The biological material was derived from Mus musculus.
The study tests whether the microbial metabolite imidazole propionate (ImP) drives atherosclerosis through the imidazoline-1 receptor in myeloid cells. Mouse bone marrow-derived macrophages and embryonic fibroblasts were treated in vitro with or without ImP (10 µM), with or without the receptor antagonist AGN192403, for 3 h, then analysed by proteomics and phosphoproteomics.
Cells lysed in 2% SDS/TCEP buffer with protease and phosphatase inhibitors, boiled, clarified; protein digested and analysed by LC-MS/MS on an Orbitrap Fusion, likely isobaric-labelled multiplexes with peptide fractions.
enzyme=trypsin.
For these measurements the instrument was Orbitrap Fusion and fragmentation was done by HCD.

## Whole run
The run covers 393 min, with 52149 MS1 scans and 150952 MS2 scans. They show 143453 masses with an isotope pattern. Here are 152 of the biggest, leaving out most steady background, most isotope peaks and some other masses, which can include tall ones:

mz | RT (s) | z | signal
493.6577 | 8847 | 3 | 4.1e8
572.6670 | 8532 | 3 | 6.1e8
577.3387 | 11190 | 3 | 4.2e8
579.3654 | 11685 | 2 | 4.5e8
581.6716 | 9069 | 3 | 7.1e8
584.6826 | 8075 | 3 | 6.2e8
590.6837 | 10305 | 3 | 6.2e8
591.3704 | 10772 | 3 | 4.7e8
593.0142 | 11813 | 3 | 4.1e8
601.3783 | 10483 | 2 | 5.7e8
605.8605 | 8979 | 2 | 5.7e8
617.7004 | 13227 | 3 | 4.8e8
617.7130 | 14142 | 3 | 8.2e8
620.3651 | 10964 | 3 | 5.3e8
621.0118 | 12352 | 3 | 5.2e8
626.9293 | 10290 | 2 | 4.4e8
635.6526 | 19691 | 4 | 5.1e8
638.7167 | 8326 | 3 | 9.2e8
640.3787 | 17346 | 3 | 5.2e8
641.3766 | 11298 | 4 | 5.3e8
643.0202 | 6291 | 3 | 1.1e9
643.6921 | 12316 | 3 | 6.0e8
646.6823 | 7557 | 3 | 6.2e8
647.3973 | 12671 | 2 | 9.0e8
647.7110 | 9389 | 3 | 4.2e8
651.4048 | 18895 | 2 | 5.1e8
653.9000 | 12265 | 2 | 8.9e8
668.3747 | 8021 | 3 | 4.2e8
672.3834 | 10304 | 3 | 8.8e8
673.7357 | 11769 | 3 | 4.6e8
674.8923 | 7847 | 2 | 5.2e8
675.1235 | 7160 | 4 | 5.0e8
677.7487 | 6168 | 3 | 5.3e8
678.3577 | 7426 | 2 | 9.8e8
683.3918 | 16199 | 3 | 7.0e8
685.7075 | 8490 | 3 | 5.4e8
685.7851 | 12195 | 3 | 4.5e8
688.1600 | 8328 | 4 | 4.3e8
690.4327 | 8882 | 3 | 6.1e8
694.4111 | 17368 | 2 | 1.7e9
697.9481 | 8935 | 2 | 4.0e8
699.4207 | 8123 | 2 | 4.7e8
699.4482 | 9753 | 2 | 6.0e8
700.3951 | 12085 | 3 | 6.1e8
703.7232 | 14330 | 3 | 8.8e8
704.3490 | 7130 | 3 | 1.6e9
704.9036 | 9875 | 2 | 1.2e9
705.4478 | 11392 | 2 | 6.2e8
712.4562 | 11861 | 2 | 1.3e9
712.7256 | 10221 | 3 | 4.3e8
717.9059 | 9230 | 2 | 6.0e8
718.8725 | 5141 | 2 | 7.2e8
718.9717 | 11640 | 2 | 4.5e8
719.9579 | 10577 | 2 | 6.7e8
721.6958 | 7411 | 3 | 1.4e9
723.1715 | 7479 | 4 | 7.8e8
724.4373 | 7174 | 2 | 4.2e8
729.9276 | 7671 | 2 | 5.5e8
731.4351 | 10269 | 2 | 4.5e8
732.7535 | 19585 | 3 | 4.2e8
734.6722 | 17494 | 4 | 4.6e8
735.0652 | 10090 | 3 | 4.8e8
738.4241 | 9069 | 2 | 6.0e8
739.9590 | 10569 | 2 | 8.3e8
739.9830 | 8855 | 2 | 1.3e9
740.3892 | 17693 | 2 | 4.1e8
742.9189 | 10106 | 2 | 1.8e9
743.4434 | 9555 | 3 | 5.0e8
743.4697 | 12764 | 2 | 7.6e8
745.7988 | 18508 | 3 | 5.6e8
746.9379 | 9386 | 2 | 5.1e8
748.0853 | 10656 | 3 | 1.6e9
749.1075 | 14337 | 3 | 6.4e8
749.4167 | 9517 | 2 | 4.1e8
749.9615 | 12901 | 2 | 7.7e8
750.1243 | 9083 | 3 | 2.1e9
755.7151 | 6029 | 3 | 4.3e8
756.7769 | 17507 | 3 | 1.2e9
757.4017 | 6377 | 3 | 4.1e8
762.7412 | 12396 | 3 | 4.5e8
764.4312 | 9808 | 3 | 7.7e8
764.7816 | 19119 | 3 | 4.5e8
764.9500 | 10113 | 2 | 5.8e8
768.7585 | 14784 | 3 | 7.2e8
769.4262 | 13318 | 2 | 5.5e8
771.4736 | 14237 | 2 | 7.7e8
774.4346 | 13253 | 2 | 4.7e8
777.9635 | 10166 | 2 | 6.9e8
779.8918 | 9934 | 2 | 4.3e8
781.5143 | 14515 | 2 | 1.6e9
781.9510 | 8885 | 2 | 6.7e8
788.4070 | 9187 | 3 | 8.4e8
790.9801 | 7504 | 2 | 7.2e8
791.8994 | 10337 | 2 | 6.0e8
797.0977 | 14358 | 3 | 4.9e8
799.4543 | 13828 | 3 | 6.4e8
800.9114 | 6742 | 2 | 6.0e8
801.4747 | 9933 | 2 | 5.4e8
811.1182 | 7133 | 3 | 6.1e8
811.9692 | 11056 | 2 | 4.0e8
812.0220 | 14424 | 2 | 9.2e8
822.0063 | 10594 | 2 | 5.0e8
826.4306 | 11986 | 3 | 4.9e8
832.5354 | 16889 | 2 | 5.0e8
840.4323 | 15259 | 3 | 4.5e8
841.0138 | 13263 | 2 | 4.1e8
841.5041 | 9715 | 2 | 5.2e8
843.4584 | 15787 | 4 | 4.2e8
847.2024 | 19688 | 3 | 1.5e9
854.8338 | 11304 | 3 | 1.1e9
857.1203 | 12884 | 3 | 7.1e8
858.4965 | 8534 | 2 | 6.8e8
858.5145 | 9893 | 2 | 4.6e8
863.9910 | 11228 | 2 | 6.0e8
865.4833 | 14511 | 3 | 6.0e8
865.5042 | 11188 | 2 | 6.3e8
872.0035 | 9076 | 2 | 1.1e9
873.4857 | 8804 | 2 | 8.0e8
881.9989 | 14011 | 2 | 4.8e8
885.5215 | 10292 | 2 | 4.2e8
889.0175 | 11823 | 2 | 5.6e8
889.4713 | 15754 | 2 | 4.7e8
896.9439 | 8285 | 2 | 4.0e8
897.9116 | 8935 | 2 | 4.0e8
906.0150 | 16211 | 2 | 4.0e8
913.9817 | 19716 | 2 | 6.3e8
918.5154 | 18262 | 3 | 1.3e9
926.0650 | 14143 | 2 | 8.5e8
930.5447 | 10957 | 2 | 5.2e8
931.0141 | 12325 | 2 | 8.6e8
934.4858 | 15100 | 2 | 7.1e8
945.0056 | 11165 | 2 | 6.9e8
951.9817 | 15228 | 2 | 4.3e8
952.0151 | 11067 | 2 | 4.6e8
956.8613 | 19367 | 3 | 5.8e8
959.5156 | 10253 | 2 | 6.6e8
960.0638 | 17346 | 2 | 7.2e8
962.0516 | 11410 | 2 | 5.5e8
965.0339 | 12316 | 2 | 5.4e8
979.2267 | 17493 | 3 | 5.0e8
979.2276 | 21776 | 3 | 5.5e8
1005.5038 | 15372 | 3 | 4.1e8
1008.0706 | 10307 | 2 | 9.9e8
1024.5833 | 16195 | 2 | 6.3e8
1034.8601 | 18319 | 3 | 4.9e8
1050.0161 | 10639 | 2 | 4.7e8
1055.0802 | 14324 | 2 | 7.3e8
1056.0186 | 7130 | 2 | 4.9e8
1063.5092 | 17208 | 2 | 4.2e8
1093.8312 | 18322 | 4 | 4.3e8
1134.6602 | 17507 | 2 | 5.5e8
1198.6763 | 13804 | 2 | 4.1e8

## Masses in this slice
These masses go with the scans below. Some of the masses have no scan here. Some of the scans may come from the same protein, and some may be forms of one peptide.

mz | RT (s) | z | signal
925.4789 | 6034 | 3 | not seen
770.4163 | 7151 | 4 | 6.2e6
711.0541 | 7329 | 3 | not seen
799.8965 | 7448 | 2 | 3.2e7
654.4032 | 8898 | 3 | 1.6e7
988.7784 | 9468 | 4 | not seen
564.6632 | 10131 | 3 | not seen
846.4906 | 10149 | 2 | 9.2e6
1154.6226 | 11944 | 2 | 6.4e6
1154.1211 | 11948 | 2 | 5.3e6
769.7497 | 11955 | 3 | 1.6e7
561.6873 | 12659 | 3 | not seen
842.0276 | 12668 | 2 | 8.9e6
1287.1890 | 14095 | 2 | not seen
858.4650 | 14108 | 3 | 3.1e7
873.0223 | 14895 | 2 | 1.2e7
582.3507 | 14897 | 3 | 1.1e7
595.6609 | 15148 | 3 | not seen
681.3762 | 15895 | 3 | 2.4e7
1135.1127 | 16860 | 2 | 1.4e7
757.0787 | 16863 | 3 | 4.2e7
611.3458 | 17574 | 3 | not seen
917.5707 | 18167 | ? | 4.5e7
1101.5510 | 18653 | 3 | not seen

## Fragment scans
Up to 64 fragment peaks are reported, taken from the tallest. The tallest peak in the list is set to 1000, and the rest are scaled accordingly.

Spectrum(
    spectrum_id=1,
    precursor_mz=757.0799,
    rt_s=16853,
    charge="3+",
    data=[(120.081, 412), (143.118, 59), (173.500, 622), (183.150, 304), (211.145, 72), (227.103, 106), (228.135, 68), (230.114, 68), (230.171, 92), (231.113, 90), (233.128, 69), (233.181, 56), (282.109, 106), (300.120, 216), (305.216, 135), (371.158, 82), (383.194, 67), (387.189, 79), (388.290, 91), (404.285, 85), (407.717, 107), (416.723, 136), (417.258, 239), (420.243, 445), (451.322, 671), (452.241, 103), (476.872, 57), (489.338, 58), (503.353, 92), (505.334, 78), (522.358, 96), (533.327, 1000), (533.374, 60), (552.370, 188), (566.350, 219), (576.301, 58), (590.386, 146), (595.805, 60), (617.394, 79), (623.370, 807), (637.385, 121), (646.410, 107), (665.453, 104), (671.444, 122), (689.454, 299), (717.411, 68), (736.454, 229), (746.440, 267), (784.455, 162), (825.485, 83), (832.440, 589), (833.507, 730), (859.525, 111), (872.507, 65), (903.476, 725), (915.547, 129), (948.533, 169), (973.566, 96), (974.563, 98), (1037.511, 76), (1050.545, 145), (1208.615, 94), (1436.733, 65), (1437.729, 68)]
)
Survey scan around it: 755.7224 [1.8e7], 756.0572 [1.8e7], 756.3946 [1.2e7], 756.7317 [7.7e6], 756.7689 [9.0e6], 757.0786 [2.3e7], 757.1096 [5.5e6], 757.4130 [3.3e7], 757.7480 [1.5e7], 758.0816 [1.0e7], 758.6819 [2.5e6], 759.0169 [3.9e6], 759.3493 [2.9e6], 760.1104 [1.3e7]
Labelled peaks:
120.08	immonium F
183.15	internal IP-CO
211.15	internal IP
282.11	internal PSD-H2O
300.12	internal PSD
305.22	tag ion
371.16	internal PSDA
383.19	internal GLDP
387.19	internal TGLD
417.26	y(5)++
420.24	b(1)
451.32	y(1)
505.33	a(2)
533.33	b(2)
566.35	y(2)
623.37	y(3)
717.41	b(4)
736.45	y(4)
832.44	b(5)
833.51	y(5)
903.48	b(6)
948.53	y(6)
1050.55	b(7)
1208.62	b(9)
1436.73	b(11)
1437.73	b(11) M+1
Peptide call: (tmtpro)-DIPSDAFTGLDPLGDK(tmtpro) (almost certain, 99%)
Protein: Disabled homolog 2 (Dab2, P98078)

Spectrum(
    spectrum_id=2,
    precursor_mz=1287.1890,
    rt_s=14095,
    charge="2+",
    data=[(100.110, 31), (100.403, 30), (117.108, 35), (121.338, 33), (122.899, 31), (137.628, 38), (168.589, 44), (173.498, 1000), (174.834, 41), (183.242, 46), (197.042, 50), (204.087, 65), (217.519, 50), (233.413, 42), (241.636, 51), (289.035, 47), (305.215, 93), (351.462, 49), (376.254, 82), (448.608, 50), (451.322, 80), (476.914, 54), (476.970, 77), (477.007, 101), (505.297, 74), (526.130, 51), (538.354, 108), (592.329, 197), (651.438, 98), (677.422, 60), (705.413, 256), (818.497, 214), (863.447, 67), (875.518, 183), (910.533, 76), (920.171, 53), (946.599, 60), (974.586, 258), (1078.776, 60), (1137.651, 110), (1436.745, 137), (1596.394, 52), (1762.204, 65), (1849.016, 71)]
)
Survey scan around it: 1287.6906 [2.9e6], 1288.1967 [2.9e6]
Labelled peaks:
305.22	tag ion
376.25	b(1)
451.32	y(1)
505.30	b(2)
538.35	y(2)
592.33	b(3)
651.44	y(3)
677.42	a(4)
705.41	b(4)
818.50	b(5)
875.52	b(6)
910.53	y(5)
946.60	a(7)
974.59	b(7)
1137.65	b(8)
1436.75	y(10)
Peptide call: (tmtpro)-AESLIGVYPEQGDC(cam)VISK(tmtpro) (almost certain, 99%)
Protein: Structural maintenance of chromosomes protein 1A (Smc1a, Q9CU62)

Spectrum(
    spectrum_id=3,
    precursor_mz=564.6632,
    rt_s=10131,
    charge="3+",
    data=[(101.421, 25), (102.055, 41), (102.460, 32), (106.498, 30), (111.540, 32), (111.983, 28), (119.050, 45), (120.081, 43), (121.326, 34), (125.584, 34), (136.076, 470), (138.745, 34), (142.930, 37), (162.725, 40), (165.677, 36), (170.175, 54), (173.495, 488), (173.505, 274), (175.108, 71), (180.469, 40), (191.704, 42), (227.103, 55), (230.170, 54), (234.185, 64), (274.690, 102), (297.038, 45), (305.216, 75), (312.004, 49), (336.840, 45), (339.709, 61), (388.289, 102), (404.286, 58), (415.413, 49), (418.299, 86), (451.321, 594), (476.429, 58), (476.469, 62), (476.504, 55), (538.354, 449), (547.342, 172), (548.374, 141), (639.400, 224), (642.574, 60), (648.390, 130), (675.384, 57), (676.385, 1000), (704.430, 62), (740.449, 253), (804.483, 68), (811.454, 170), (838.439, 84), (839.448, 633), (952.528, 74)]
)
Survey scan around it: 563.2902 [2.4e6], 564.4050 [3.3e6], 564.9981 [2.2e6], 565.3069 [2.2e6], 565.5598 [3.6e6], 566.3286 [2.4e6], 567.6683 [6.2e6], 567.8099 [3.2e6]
Labelled peaks:
102.06	immonium E
136.08	immonium Y
305.22	tag ion
418.30	b(1)
451.32	y(1)
538.35	y(2)
547.34	b(2)
639.40	y(3)
648.39	a(3)
676.39	b(3)
740.45	y(4)
811.45	a(4)
839.45	b(4)
952.53	b(5)
Peptide call: (tmtpro)-LEEYITTSK(tmtpro) (almost certain, 99%)
Protein: Structural maintenance of chromosomes protein 1A (Smc1a, Q9CU62)

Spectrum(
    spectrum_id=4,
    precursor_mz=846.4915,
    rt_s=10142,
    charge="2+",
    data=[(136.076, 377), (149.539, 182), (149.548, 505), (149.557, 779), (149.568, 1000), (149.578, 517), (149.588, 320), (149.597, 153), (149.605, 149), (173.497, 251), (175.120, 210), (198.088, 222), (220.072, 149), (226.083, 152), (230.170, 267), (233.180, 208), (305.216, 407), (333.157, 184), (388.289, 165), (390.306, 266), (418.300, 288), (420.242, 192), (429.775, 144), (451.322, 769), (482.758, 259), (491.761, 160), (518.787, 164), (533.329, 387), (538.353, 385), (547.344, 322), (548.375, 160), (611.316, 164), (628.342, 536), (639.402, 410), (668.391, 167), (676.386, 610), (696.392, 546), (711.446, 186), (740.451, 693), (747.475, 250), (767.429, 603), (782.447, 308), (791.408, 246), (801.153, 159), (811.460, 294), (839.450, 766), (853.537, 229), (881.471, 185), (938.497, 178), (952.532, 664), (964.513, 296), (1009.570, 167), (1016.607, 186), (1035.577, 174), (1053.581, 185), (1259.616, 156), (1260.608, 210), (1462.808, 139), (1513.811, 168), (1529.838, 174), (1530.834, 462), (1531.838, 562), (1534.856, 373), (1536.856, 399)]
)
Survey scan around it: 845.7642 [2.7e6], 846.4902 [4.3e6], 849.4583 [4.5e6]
Same neutral mass as scan 3, at another charge and at about the same time. The peaks in common include that scan's b(2), b(3), b(4), b(5), y(1), y(2), y(3) and y(4).
Labelled peaks:
136.08	immonium Y
305.22	tag ion
390.31	a(1)
418.30	b(1)
451.32	y(1)
538.35	y(2)
547.34	b(2)
639.40	y(3)
676.39	b(3)
740.45	y(4)
811.46	a(4)
839.45	b(4)
853.54	y(5)
952.53	b(5)
1016.61	y(6)
1035.58	b(6)-H2O
1053.58	b(6)
Peptide call: (tmtpro)-LEEYITTSK(tmtpro) (almost certain, 99%)
Protein: Structural maintenance of chromosomes protein 1A (Smc1a, Q9CU62)
Likely co-fragmented peptide: (tmtpro)-DLYANTVLSGGTTM(ox)YPGIADR (3+), giving y(1) 175.12, b(2) 533.33, y(6) 628.34, b(3) 696.39, b(4) 767.43, y(7) 791.41, b(5) 881.47

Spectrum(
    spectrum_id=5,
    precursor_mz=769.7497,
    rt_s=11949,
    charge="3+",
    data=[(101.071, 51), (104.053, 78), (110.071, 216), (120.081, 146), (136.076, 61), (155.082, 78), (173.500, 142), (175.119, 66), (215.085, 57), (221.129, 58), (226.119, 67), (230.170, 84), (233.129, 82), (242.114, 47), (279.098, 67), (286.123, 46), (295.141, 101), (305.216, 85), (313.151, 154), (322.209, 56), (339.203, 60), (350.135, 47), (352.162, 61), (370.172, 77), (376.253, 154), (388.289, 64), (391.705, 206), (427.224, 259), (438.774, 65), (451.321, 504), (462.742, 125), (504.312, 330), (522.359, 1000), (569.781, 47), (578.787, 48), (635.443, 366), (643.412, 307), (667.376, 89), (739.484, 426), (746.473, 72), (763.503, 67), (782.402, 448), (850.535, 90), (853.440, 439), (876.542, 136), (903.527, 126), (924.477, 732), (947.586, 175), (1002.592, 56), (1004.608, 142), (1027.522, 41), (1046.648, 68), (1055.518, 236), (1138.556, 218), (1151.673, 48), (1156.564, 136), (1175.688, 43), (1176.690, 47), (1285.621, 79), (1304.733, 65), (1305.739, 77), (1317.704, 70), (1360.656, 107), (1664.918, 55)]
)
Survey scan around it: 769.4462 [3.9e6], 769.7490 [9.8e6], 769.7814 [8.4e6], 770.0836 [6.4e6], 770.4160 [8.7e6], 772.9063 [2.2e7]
Labelled peaks:
101.07	immonium Q
104.05	immonium M
120.08	immonium F
136.08	immonium Y
155.08	internal GP
242.11	internal GPS
279.10	internal YD
295.14	internal PSQ-H2O
305.22	tag ion
313.15	internal PSQ
350.14	internal YDA
370.17	internal GPSQ
376.25	b(1)
451.32	y(1)
504.31	b(2)
522.36	y(2)
635.44	y(3)
667.38	b(3)
746.47	y(4)-NH3
763.50	y(4)
782.40	b(4)
850.54	y(5)
853.44	b(5)
924.48	b(6)
947.59	y(6)
1004.61	y(7)
1027.52	a(7)
1055.52	b(7)
1138.56	b(8)-H2O
1151.67	y(8)
1156.56	b(8)
1285.62	b(9)-H2O
1360.66	b(10)
Peptide call: (tmtpro)-AQYDAAMTFGPSQIAK(tmtpro) (almost certain, 99%)
Protein: Arylsulfatase A (Arsa, P50428)

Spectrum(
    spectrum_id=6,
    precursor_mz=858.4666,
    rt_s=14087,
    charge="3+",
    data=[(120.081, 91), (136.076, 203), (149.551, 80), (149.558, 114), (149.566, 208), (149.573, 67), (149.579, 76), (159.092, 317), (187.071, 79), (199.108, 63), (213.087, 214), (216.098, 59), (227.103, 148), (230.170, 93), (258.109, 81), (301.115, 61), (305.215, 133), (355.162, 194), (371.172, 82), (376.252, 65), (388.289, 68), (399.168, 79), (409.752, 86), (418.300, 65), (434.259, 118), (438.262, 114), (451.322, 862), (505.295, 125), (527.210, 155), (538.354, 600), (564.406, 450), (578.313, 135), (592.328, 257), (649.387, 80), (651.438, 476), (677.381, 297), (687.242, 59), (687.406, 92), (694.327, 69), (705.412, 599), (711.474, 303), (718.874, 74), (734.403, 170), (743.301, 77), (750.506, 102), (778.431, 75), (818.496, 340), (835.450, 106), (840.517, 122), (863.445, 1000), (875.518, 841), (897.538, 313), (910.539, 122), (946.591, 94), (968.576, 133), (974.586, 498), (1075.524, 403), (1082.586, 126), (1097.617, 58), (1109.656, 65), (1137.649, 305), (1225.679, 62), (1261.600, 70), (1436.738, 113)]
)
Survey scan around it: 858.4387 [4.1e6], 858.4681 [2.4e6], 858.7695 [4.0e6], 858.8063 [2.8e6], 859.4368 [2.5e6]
The same neutral mass as scan 2, at another charge and at about the same time. The peaks in common include that scan's b(6), b(7), b(8), y(1), y(2), y(3), y(5) and y(10).
Labelled peaks:
136.08	immonium Y
199.11	internal PE-CO
227.10	internal PE
258.11	internal EQ
301.12	internal QGD
305.22	tag ion
355.16	internal PEQ
376.25	b(1)
451.32	y(1)
505.30	b(2)
527.21	internal PEQGD
538.35	y(2)
592.33	b(3)
651.44	y(3)
687.24	internal PEQGDC(cam)
687.41	b(4)-H2O
705.41	b(4)
718.87	y(10)++
750.51	y(4)
818.50	b(5)
875.52	b(6)
910.54	y(5)
946.59	a(7)
974.59	b(7)
1082.59	y(7)
1109.66	a(8)
1137.65	b(8)
1436.74	y(10)
Peptide call: (tmtpro)-AESLIGVYPEQGDC(cam)VISK(tmtpro) (almost certain, 99%)
Protein: Structural maintenance of chromosomes protein 1A (Smc1a, Q9CU62)
Likely co-fragmented peptide: (tmtpro)-ESGVGEPDWSGAEAGEFLK(tmtpro) (3+), giving y(2) 564.41, b(3) 578.31, b(4) 677.38, y(3) 711.47, b(5) 734.40, y(4) 840.52, b(6) 863.45, y(5) 897.54, y(6) 968.58, b(8) 1075.52, y(7) 1097.62, y(9) 1225.68, b(9) 1261.60

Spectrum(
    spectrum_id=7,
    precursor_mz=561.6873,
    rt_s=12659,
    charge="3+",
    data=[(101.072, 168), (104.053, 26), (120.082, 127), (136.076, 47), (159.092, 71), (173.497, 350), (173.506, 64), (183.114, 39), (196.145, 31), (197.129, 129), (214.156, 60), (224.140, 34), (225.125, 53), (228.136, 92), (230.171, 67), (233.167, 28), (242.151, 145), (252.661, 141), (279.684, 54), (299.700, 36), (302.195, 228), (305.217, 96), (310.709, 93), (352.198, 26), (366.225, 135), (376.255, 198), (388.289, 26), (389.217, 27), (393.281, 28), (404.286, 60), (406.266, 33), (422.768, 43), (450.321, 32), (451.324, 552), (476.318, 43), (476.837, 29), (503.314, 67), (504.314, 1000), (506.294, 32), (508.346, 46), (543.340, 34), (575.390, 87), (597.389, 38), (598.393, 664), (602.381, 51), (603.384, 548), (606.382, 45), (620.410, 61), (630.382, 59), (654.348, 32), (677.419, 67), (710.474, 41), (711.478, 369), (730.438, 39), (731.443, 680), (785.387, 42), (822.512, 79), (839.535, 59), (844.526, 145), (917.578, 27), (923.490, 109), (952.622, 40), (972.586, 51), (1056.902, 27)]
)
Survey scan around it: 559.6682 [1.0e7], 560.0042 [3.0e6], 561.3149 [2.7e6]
Labelled peaks:
101.07	immonium Q
120.08	immonium F
214.16	internal QL-CO
228.14	internal QV
242.15	internal QL
299.70	y(2)++
305.22	tag ion
376.26	b(1)
451.32	y(1)
476.32	a(2)
504.31	b(2)
575.39	a(3)
598.39	y(2)
603.38	b(3)
711.48	y(3)
731.44	b(4)
822.51	y(4)-NH3
839.54	y(4)
844.53	b(5)
952.62	y(5)
972.59	b(6)
Peptide call: (tmtpro)-AQVQLQLFK(tmtpro) (almost certain, 99%)
Protein: Structural maintenance of chromosomes protein 1A (Smc1a, Q9CU62)

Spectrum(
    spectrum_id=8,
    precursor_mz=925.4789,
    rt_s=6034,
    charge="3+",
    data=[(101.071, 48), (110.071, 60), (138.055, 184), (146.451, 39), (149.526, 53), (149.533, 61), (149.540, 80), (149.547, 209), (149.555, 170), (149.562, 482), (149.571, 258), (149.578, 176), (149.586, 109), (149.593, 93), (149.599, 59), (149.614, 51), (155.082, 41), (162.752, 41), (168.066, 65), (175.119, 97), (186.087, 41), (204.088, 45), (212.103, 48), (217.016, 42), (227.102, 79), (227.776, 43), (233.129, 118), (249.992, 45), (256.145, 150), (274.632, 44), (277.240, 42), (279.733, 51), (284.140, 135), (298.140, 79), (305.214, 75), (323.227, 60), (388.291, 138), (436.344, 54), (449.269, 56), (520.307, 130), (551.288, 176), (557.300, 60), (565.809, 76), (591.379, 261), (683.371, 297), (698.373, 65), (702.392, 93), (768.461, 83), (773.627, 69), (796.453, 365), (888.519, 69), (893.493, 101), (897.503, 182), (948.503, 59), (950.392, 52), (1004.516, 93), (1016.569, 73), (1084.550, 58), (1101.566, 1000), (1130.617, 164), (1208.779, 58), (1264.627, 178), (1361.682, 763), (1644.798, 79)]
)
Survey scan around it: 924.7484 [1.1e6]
Labelled peaks:
101.07	immonium Q
175.12	y(1)
212.10	internal GGP
298.14	internal PEA
305.21	tag ion
551.29	y(10)++
557.30	b(9)-NH3++
565.81	b(9)++
591.38	b(3)
698.37	b(11)-H2O++
702.39	y(6)
888.52	b(6)
1004.52	y(9)
1016.57	b(7)
1084.55	y(10)-NH3
1101.57	y(10)
1130.62	b(9)
1264.63	y(11)
1361.68	y(12)
1644.80	y(14)
Peptide call: TGK(tmtpro)PEAQGGPWPYPSSQTQQAVR (highly likely, 90%)
Protein: Disabled homolog 2 (Dab2, P98078)

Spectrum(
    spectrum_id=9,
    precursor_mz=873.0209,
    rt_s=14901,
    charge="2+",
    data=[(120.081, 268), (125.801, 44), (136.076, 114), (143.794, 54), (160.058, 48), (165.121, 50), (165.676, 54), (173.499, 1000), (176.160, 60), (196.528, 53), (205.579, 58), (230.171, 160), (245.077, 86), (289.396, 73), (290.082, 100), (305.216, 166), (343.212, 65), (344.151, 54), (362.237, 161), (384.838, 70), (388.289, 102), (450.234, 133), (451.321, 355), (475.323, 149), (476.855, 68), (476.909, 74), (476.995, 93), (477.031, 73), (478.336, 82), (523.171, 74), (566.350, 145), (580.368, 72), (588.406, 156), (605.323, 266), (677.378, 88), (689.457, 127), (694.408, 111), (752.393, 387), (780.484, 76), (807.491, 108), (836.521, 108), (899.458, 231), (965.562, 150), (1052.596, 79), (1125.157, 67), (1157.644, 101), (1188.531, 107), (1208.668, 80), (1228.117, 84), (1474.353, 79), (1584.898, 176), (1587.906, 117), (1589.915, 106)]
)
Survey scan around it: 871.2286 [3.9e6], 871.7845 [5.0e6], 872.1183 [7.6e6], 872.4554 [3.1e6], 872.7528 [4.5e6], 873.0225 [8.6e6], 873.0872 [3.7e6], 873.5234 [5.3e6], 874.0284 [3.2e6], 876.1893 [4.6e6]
Labelled peaks:
120.08	immonium F
305.22	tag ion
362.24	b(1)
451.32	y(1)
475.32	b(2)
580.37	y(2)
588.41	b(3)
689.46	b(4)
780.48	y(4)
836.52	b(5)
965.56	b(6)
1052.60	b(7)
1157.64	y(7)
Peptide call: (tmtpro)-GLITFESLEK(tmtpro) (almost certain, 99%)
Protein: Plasminogen receptor (KT) (Plgrkt, Q9D3P8)

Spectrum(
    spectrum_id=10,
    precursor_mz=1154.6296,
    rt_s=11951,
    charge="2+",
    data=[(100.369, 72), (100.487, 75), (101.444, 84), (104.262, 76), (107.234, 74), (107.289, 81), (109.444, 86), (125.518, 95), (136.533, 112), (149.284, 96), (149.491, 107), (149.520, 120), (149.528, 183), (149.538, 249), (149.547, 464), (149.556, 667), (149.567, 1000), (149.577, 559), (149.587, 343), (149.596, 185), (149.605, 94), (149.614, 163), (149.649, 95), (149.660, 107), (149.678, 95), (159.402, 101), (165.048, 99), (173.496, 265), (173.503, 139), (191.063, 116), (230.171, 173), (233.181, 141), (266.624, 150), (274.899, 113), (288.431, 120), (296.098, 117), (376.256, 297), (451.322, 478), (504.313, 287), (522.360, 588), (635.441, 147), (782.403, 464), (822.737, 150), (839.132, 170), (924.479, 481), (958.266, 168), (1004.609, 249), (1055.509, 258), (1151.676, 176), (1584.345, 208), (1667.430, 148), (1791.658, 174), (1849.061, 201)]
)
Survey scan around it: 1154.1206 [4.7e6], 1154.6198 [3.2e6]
Labelled peaks:
376.26	b(1)
451.32	y(1)
504.31	b(2)
522.36	y(2)
635.44	y(3)
782.40	b(4)
924.48	b(6)
1004.61	y(7)
1055.51	b(7)
1151.68	y(8)
Peptide call: (tmtpro)-AQYDAAMTFGPSQIAK(tmtpro) with an M+1 precursor (highly likely, 90%)
Protein: Arylsulfatase A (Arsa, P50428)

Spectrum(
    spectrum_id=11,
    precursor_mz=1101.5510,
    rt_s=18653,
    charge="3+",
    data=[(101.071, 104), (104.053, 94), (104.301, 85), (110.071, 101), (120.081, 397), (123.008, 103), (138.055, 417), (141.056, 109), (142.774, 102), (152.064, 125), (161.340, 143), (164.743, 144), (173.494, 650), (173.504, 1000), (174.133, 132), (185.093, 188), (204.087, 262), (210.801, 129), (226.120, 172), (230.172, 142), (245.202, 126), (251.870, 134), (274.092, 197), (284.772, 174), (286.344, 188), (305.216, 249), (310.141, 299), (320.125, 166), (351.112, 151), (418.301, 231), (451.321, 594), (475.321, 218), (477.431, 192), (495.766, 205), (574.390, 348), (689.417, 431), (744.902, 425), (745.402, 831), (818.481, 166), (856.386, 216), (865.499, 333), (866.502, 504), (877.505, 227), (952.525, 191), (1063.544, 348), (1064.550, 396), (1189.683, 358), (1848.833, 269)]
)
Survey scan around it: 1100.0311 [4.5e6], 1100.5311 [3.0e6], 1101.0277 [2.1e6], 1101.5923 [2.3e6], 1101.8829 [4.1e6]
Labelled peaks:
101.07	immonium Q
104.05	immonium M
120.08	immonium F
305.22	tag ion
310.14	internal PPD
320.13	internal FGD
418.30	b(1)
451.32	y(1)
475.32	b(2)
574.39	b(3)
689.42	b(4)
744.90	y(11)++
865.50	y(5)
952.53	y(6)
1063.54	b(7)
1064.55	b(7) M+1
Peptide call: (tmtpro)-LGVDQMDLFGDMSTPPDLNSPTESK(tmtpro) (highly likely, 90%)
Protein: Disabled homolog 2 (Dab2, P98078)

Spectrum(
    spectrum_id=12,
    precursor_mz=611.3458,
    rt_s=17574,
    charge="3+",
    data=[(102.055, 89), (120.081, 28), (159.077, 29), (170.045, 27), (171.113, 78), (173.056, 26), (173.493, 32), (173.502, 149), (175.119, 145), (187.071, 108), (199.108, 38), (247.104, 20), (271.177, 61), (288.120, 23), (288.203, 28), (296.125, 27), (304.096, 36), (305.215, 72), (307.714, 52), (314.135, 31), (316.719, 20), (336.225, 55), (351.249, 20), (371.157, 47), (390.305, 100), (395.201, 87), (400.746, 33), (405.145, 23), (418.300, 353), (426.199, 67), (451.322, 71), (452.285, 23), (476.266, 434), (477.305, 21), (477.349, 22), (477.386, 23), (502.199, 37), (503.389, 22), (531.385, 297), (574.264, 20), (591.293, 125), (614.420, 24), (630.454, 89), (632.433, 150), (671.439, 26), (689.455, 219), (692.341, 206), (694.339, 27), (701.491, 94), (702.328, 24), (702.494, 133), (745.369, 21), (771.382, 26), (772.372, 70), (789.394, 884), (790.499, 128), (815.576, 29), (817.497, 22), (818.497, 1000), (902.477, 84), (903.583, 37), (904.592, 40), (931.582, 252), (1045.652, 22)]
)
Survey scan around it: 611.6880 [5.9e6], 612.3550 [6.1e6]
Labelled peaks: no ion series assigned
Peptide call: not identified
A peptide near this m/z would explain some peaks: (tmtpro)-LLTGELLPTDGMIR (3+), giving y(1) 175.12, y(2) 288.20, y(4) 476.27, b(2) 531.39, y(5) 591.29, b(3) 632.43, b(4) 689.46, y(6) 692.34, y(7) 789.39, b(5) 818.50, y(8) 902.48, b(6) 931.58

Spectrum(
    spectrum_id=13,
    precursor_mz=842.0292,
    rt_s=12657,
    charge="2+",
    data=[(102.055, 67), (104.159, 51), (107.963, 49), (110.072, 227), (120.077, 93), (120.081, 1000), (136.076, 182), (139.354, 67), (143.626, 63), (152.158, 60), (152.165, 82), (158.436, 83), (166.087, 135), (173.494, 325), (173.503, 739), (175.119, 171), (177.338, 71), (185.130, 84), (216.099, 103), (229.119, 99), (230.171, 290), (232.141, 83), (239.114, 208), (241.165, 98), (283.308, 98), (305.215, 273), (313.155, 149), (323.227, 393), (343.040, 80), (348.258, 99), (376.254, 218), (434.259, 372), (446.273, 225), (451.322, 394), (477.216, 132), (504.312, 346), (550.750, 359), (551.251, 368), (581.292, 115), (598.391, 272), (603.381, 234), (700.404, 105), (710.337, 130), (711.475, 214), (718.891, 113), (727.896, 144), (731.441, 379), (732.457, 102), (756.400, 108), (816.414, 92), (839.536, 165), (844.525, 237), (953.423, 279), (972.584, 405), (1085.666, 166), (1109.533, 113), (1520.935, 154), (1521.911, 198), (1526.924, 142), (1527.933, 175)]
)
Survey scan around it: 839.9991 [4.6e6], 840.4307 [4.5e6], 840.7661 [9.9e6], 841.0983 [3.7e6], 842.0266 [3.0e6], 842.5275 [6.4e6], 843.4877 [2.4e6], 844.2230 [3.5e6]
The same neutral mass as scan 7, at another charge and at about the same time. Shared peaks include that scan's b(3), b(4), b(5), b(6), y(1), y(2), y(3) and y(4).
Labelled peaks:
120.08	immonium F
305.22	tag ion
348.26	a(1)
376.25	b(1)
451.32	y(1)
504.31	b(2)
598.39	y(2)
603.38	b(3)
711.48	y(3)
731.44	b(4)
839.54	y(4)
844.53	b(5)
972.58	b(6)
1085.67	b(7)
Peptide call: (tmtpro)-AQVQLQLFK(tmtpro) (almost certain, 99%)
Protein: Structural maintenance of chromosomes protein 1A (Smc1a, Q9CU62)
Likely co-fragmented peptide: (tmtpro)-EM(ox)EENFALEAANYEDTIGR (3+), giving y(1) 175.12, y(2) 232.14, y(4) 446.27, b(2) 581.29, b(3) 710.34, b(5) 953.42, y(10) 1109.53

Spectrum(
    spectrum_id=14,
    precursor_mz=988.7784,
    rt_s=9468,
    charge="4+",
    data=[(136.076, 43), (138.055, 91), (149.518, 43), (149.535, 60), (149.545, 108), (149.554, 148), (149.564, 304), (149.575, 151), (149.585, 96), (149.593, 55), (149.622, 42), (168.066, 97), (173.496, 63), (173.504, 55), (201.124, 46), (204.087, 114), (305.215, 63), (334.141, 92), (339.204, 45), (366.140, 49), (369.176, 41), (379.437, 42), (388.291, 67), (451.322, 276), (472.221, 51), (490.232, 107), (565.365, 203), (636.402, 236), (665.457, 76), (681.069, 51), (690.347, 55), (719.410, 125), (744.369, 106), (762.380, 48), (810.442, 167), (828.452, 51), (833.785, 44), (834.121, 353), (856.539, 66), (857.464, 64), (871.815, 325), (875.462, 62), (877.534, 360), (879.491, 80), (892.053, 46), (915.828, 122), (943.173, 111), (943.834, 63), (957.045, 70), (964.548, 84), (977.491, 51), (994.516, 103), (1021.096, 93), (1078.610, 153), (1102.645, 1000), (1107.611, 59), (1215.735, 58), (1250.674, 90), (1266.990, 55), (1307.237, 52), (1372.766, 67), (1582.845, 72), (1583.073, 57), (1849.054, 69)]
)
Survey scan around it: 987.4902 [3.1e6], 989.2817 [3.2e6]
Labelled peaks:
305.22	tag ion
451.32	y(1)
565.37	y(2)
636.40	y(3)
681.07	b(10)+++
719.41	b(11)+++
810.44	b(14)+++
834.12	b(15)+++
856.54	b(7)++
871.82	b(16)+++
879.49	y(5)
892.05	b(8)++
977.49	y(6)-NH3
994.52	y(6)
1021.10	b(10)++
1078.61	b(11)++
1107.61	y(7)
1250.67	b(15)++
Peptide call: (tmtpro)-K(tmtpro)VEEANK(tmtpro)AEEN(deam)GSEALMTLDDQANK(tmtpro) (almost certain, 98%)
Protein: Disabled homolog 2 (Dab2, P98078)

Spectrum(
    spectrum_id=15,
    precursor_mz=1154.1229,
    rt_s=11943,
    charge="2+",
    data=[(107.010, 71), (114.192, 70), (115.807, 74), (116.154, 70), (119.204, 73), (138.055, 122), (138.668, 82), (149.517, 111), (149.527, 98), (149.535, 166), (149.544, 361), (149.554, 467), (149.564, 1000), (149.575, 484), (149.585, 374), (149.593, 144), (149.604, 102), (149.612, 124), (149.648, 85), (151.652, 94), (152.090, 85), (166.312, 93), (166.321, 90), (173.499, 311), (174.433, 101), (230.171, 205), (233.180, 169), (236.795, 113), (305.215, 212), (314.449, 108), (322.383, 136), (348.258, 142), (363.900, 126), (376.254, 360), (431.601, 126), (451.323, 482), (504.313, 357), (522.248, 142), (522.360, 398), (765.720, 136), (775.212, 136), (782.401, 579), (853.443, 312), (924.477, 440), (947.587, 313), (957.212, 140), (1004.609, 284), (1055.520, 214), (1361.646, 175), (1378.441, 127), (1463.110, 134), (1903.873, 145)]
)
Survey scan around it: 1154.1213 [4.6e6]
Same neutral mass as scan 5, at another charge and at about the same time. Recurring here: scan 5's b(4), b(5), b(6), b(7), y(1), y(2), y(6) and y(7).
Labelled peaks:
305.22	tag ion
348.26	a(1)
376.25	b(1)
451.32	y(1)
504.31	b(2)
522.36	y(2)
782.40	b(4)
853.44	b(5)
924.48	b(6)
947.59	y(6)
1004.61	y(7)
1055.52	b(7)
Peptide call: (tmtpro)-AQYDAAMTFGPSQIAK(tmtpro) (almost certain, 99%)
Protein: Arylsulfatase A (Arsa, P50428)

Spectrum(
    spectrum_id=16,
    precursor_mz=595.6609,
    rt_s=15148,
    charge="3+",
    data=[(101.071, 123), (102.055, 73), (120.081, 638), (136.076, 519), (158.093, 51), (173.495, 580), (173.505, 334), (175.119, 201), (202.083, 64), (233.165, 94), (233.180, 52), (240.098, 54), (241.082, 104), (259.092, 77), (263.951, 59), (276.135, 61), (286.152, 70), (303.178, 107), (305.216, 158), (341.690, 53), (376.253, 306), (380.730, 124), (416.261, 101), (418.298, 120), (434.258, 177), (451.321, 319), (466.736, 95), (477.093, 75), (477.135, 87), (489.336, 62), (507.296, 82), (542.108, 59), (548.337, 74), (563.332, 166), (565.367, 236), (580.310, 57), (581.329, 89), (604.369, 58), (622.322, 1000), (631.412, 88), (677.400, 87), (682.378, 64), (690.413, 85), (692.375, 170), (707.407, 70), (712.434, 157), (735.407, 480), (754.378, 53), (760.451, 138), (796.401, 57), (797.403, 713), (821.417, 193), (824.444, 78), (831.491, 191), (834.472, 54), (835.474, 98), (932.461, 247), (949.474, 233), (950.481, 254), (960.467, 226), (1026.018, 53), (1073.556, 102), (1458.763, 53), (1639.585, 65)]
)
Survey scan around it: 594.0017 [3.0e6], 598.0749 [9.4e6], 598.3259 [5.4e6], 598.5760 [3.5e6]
Labelled peaks:
102.06	immonium E
120.08	immonium F
136.08	immonium Y
305.22	tag ion
434.26	b(1)
451.32	y(1)
548.34	y(2)-NH3
565.37	y(2)
581.33	b(2)
682.38	b(3)
712.43	y(3)
797.40	b(4)
960.47	b(5)
1073.56	b(6)
Peptide call: (tmtpro)-EFTDYLFNK(tmtpro) (almost certain, 99%)
Protein: Son of sevenless homolog 1 (Sos1, Q62245) (or a close relative)
Likely co-fragmented peptide: (tmtpro)-AMDLVQEEFLQR (3+), giving y(1) 175.12, y(2) 303.18, y(3) 416.26, b(2) 507.30, y(4) 563.33, b(3) 622.32, y(5) 692.38, b(4) 735.41, y(6) 821.42, b(5) 834.47, y(7) 949.47

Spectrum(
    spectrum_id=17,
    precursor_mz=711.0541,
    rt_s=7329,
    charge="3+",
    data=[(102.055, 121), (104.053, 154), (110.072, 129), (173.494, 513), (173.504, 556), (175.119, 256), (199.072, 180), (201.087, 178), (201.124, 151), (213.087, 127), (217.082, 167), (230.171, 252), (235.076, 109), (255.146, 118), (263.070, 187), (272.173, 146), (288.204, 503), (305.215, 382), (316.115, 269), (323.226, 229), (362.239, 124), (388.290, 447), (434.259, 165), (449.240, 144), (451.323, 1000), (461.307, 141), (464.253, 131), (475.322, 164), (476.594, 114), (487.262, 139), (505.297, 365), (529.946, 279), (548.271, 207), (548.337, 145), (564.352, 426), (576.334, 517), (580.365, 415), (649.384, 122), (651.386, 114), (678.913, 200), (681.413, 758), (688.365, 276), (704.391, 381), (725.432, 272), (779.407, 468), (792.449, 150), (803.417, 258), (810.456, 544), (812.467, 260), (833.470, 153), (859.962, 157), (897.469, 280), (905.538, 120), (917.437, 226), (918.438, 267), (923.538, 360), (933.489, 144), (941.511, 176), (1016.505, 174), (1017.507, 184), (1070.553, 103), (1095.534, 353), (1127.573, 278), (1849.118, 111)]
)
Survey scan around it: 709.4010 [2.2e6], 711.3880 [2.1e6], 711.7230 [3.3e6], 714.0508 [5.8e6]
Labelled peaks:
102.06	immonium E
104.05	immonium M
305.22	tag ion
316.12	internal AED
451.32	y(1)
548.27	b(7)++
564.35	b(2)
576.33	y(7)++
580.37	y(2)
649.38	internal K(tmtpro)SE
651.39	b(3)
681.41	y(3)
792.45	y(4)-H2O
810.46	y(4)
905.54	y(5)-H2O
923.54	y(5)
1095.53	b(7)
Peptide call: MK(tmtpro)SEAEDILETEK(tmtpro) (almost certain, 99%)
Protein: Plasminogen receptor (KT) (Plgrkt, Q9D3P8)

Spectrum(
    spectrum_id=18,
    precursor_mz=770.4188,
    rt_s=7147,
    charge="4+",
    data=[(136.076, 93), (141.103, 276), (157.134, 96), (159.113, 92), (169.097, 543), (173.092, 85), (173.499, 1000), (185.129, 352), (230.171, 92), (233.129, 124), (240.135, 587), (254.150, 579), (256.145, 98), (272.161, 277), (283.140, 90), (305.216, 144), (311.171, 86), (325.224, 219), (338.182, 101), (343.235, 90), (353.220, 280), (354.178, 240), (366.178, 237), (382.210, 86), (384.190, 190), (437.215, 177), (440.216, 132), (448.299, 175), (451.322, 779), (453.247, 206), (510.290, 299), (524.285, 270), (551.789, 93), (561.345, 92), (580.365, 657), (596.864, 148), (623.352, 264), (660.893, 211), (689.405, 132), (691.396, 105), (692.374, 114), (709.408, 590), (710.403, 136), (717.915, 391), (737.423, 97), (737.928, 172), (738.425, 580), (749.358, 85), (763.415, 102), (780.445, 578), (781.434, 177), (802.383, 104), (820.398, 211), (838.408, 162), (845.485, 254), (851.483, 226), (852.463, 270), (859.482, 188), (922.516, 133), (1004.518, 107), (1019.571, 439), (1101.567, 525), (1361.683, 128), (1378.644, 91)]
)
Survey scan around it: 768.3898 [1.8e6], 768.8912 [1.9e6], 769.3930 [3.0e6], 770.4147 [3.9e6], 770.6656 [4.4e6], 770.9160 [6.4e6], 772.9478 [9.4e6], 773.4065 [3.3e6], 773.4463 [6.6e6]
Against scan 8, this peptide measures about 304.23 Da heavier. Shared peaks include scan 8's y(9), y(10) and y(12). Shifted by that mass, divided by the ion's charge: scan 8's b(9)++ to 717.92.
Labelled peaks:
136.08	immonium Y
305.22	tag ion
448.30	b(3)++
561.35	b(5)++
596.86	b(6)++
660.89	b(7)++
689.41	b(8)++
709.41	b(9)-NH3++
717.92	b(9)++
859.48	b(11)++
1004.52	y(9)
1101.57	y(10)
1361.68	y(12)
Peptide call: (tmtpro)-TGK(tmtpro)PEAQGGPWPYPSSQTQQAVR (highly likely, 90%)
Protein: Disabled homolog 2 (Dab2, P98078)

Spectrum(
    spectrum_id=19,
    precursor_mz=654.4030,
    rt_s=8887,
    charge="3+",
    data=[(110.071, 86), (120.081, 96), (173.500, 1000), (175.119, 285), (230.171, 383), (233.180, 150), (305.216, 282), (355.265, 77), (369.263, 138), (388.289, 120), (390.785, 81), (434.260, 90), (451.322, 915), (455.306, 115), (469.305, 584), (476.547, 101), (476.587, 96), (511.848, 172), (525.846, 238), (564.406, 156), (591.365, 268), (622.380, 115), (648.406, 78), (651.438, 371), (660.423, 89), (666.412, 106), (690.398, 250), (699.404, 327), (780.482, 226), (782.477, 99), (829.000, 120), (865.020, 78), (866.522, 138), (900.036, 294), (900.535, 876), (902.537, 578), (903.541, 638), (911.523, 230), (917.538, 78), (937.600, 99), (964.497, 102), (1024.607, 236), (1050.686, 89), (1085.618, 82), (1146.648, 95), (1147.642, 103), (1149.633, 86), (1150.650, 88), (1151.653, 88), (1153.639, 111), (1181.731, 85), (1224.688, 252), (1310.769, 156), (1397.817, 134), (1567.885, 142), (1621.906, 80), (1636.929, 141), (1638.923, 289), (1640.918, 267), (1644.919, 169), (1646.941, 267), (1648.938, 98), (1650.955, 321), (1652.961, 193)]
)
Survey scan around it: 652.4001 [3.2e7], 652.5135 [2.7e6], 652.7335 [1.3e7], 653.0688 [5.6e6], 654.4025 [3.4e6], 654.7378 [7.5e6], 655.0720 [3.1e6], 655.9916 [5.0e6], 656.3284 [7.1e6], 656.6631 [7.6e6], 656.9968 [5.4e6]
Labelled peaks:
305.22	tag ion
369.26	b(1)++
451.32	y(1)
469.31	b(3)++
525.85	b(4)++
564.41	y(2)
591.37	b(5)++
648.41	parent-H2O+++
651.44	y(3)
690.40	b(7)-H2O++
699.40	b(7)++
780.48	y(4)
911.52	y(5)
937.60	b(3)
1024.61	y(6)
1050.69	b(4)
1181.73	b(5)
1224.69	y(8)
1310.77	b(6)
Peptide call: (tmtpro)-K(tmtpro)AEIMESIK(tmtpro) (almost certain, 99%)
Protein: Structural maintenance of chromosomes protein 1A (Smc1a, Q9CU62)

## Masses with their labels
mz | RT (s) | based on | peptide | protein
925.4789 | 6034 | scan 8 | TGK(tmtpro)PEAQGGPWPYPSSQTQQAVR | Dab2
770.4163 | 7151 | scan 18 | (tmtpro)-TGK(tmtpro)PEAQGGPWPYPSSQTQQAVR | Dab2
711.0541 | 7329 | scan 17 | MK(tmtpro)SEAEDILETEK(tmtpro) | Plgrkt
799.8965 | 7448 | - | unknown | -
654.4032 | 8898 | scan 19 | (tmtpro)-K(tmtpro)AEIMESIK(tmtpro) | Smc1a
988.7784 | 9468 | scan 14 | (tmtpro)-K(tmtpro)VEEANK(tmtpro)AEEN(deam)GSEALMTLDDQANK(tmtpro) | Dab2
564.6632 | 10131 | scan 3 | (tmtpro)-LEEYITTSK(tmtpro) | Smc1a
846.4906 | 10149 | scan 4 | (tmtpro)-LEEYITTSK(tmtpro) | Smc1a
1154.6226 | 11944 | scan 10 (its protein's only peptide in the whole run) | (tmtpro)-AQYDAAMTFGPSQIAK(tmtpro) with an M+1 precursor | Arsa (rests on one peptide)
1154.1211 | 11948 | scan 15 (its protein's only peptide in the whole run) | (tmtpro)-AQYDAAMTFGPSQIAK(tmtpro) | Arsa (rests on one peptide)
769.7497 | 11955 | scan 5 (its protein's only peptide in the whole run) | (tmtpro)-AQYDAAMTFGPSQIAK(tmtpro) | Arsa (rests on one peptide)
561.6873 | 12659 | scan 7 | (tmtpro)-AQVQLQLFK(tmtpro) | Smc1a
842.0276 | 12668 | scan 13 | (tmtpro)-AQVQLQLFK(tmtpro) | Smc1a
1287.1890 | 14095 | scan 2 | (tmtpro)-AESLIGVYPEQGDC(cam)VISK(tmtpro) | Smc1a
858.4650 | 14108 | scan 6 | (tmtpro)-AESLIGVYPEQGDC(cam)VISK(tmtpro) | Smc1a
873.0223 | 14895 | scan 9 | (tmtpro)-GLITFESLEK(tmtpro) | Plgrkt
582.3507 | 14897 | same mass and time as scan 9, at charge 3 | (tmtpro)-GLITFESLEK(tmtpro) | Plgrkt
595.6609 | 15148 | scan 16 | (tmtpro)-EFTDYLFNK(tmtpro) | Sos1 (or a close relative)
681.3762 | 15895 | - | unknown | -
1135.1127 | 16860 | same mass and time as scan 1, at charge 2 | (tmtpro)-DIPSDAFTGLDPLGDK(tmtpro) | Dab2
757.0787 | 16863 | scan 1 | (tmtpro)-DIPSDAFTGLDPLGDK(tmtpro) | Dab2
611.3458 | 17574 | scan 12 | unknown | -
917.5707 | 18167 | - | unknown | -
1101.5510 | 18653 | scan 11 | (tmtpro)-LGVDQMDLFGDMSTPPDLNSPTESK(tmtpro) | Dab2

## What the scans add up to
- Scans 1, 8, 11, 14 and 18: 4 peptides of Disabled homolog 2 (Dab2, P98078). These scans cover residues 181-205, 208-232, 354-376 and 629-644 of its 766 residues.
- Scans 2, 3, 4, 6, 7, 13 and 19: 4 peptides of Structural maintenance of chromosomes protein 1A (Smc1a, Q9CU62). These scans cover residues 219-227, 438-446, 500-508 and 1197-1214 of its 1233 residues.
- Scans 9 and 17: 2 peptides of Plasminogen receptor (KT) (Plgrkt, Q9D3P8). These scans cover residues 106-118 and 126-135 of its 147 residues.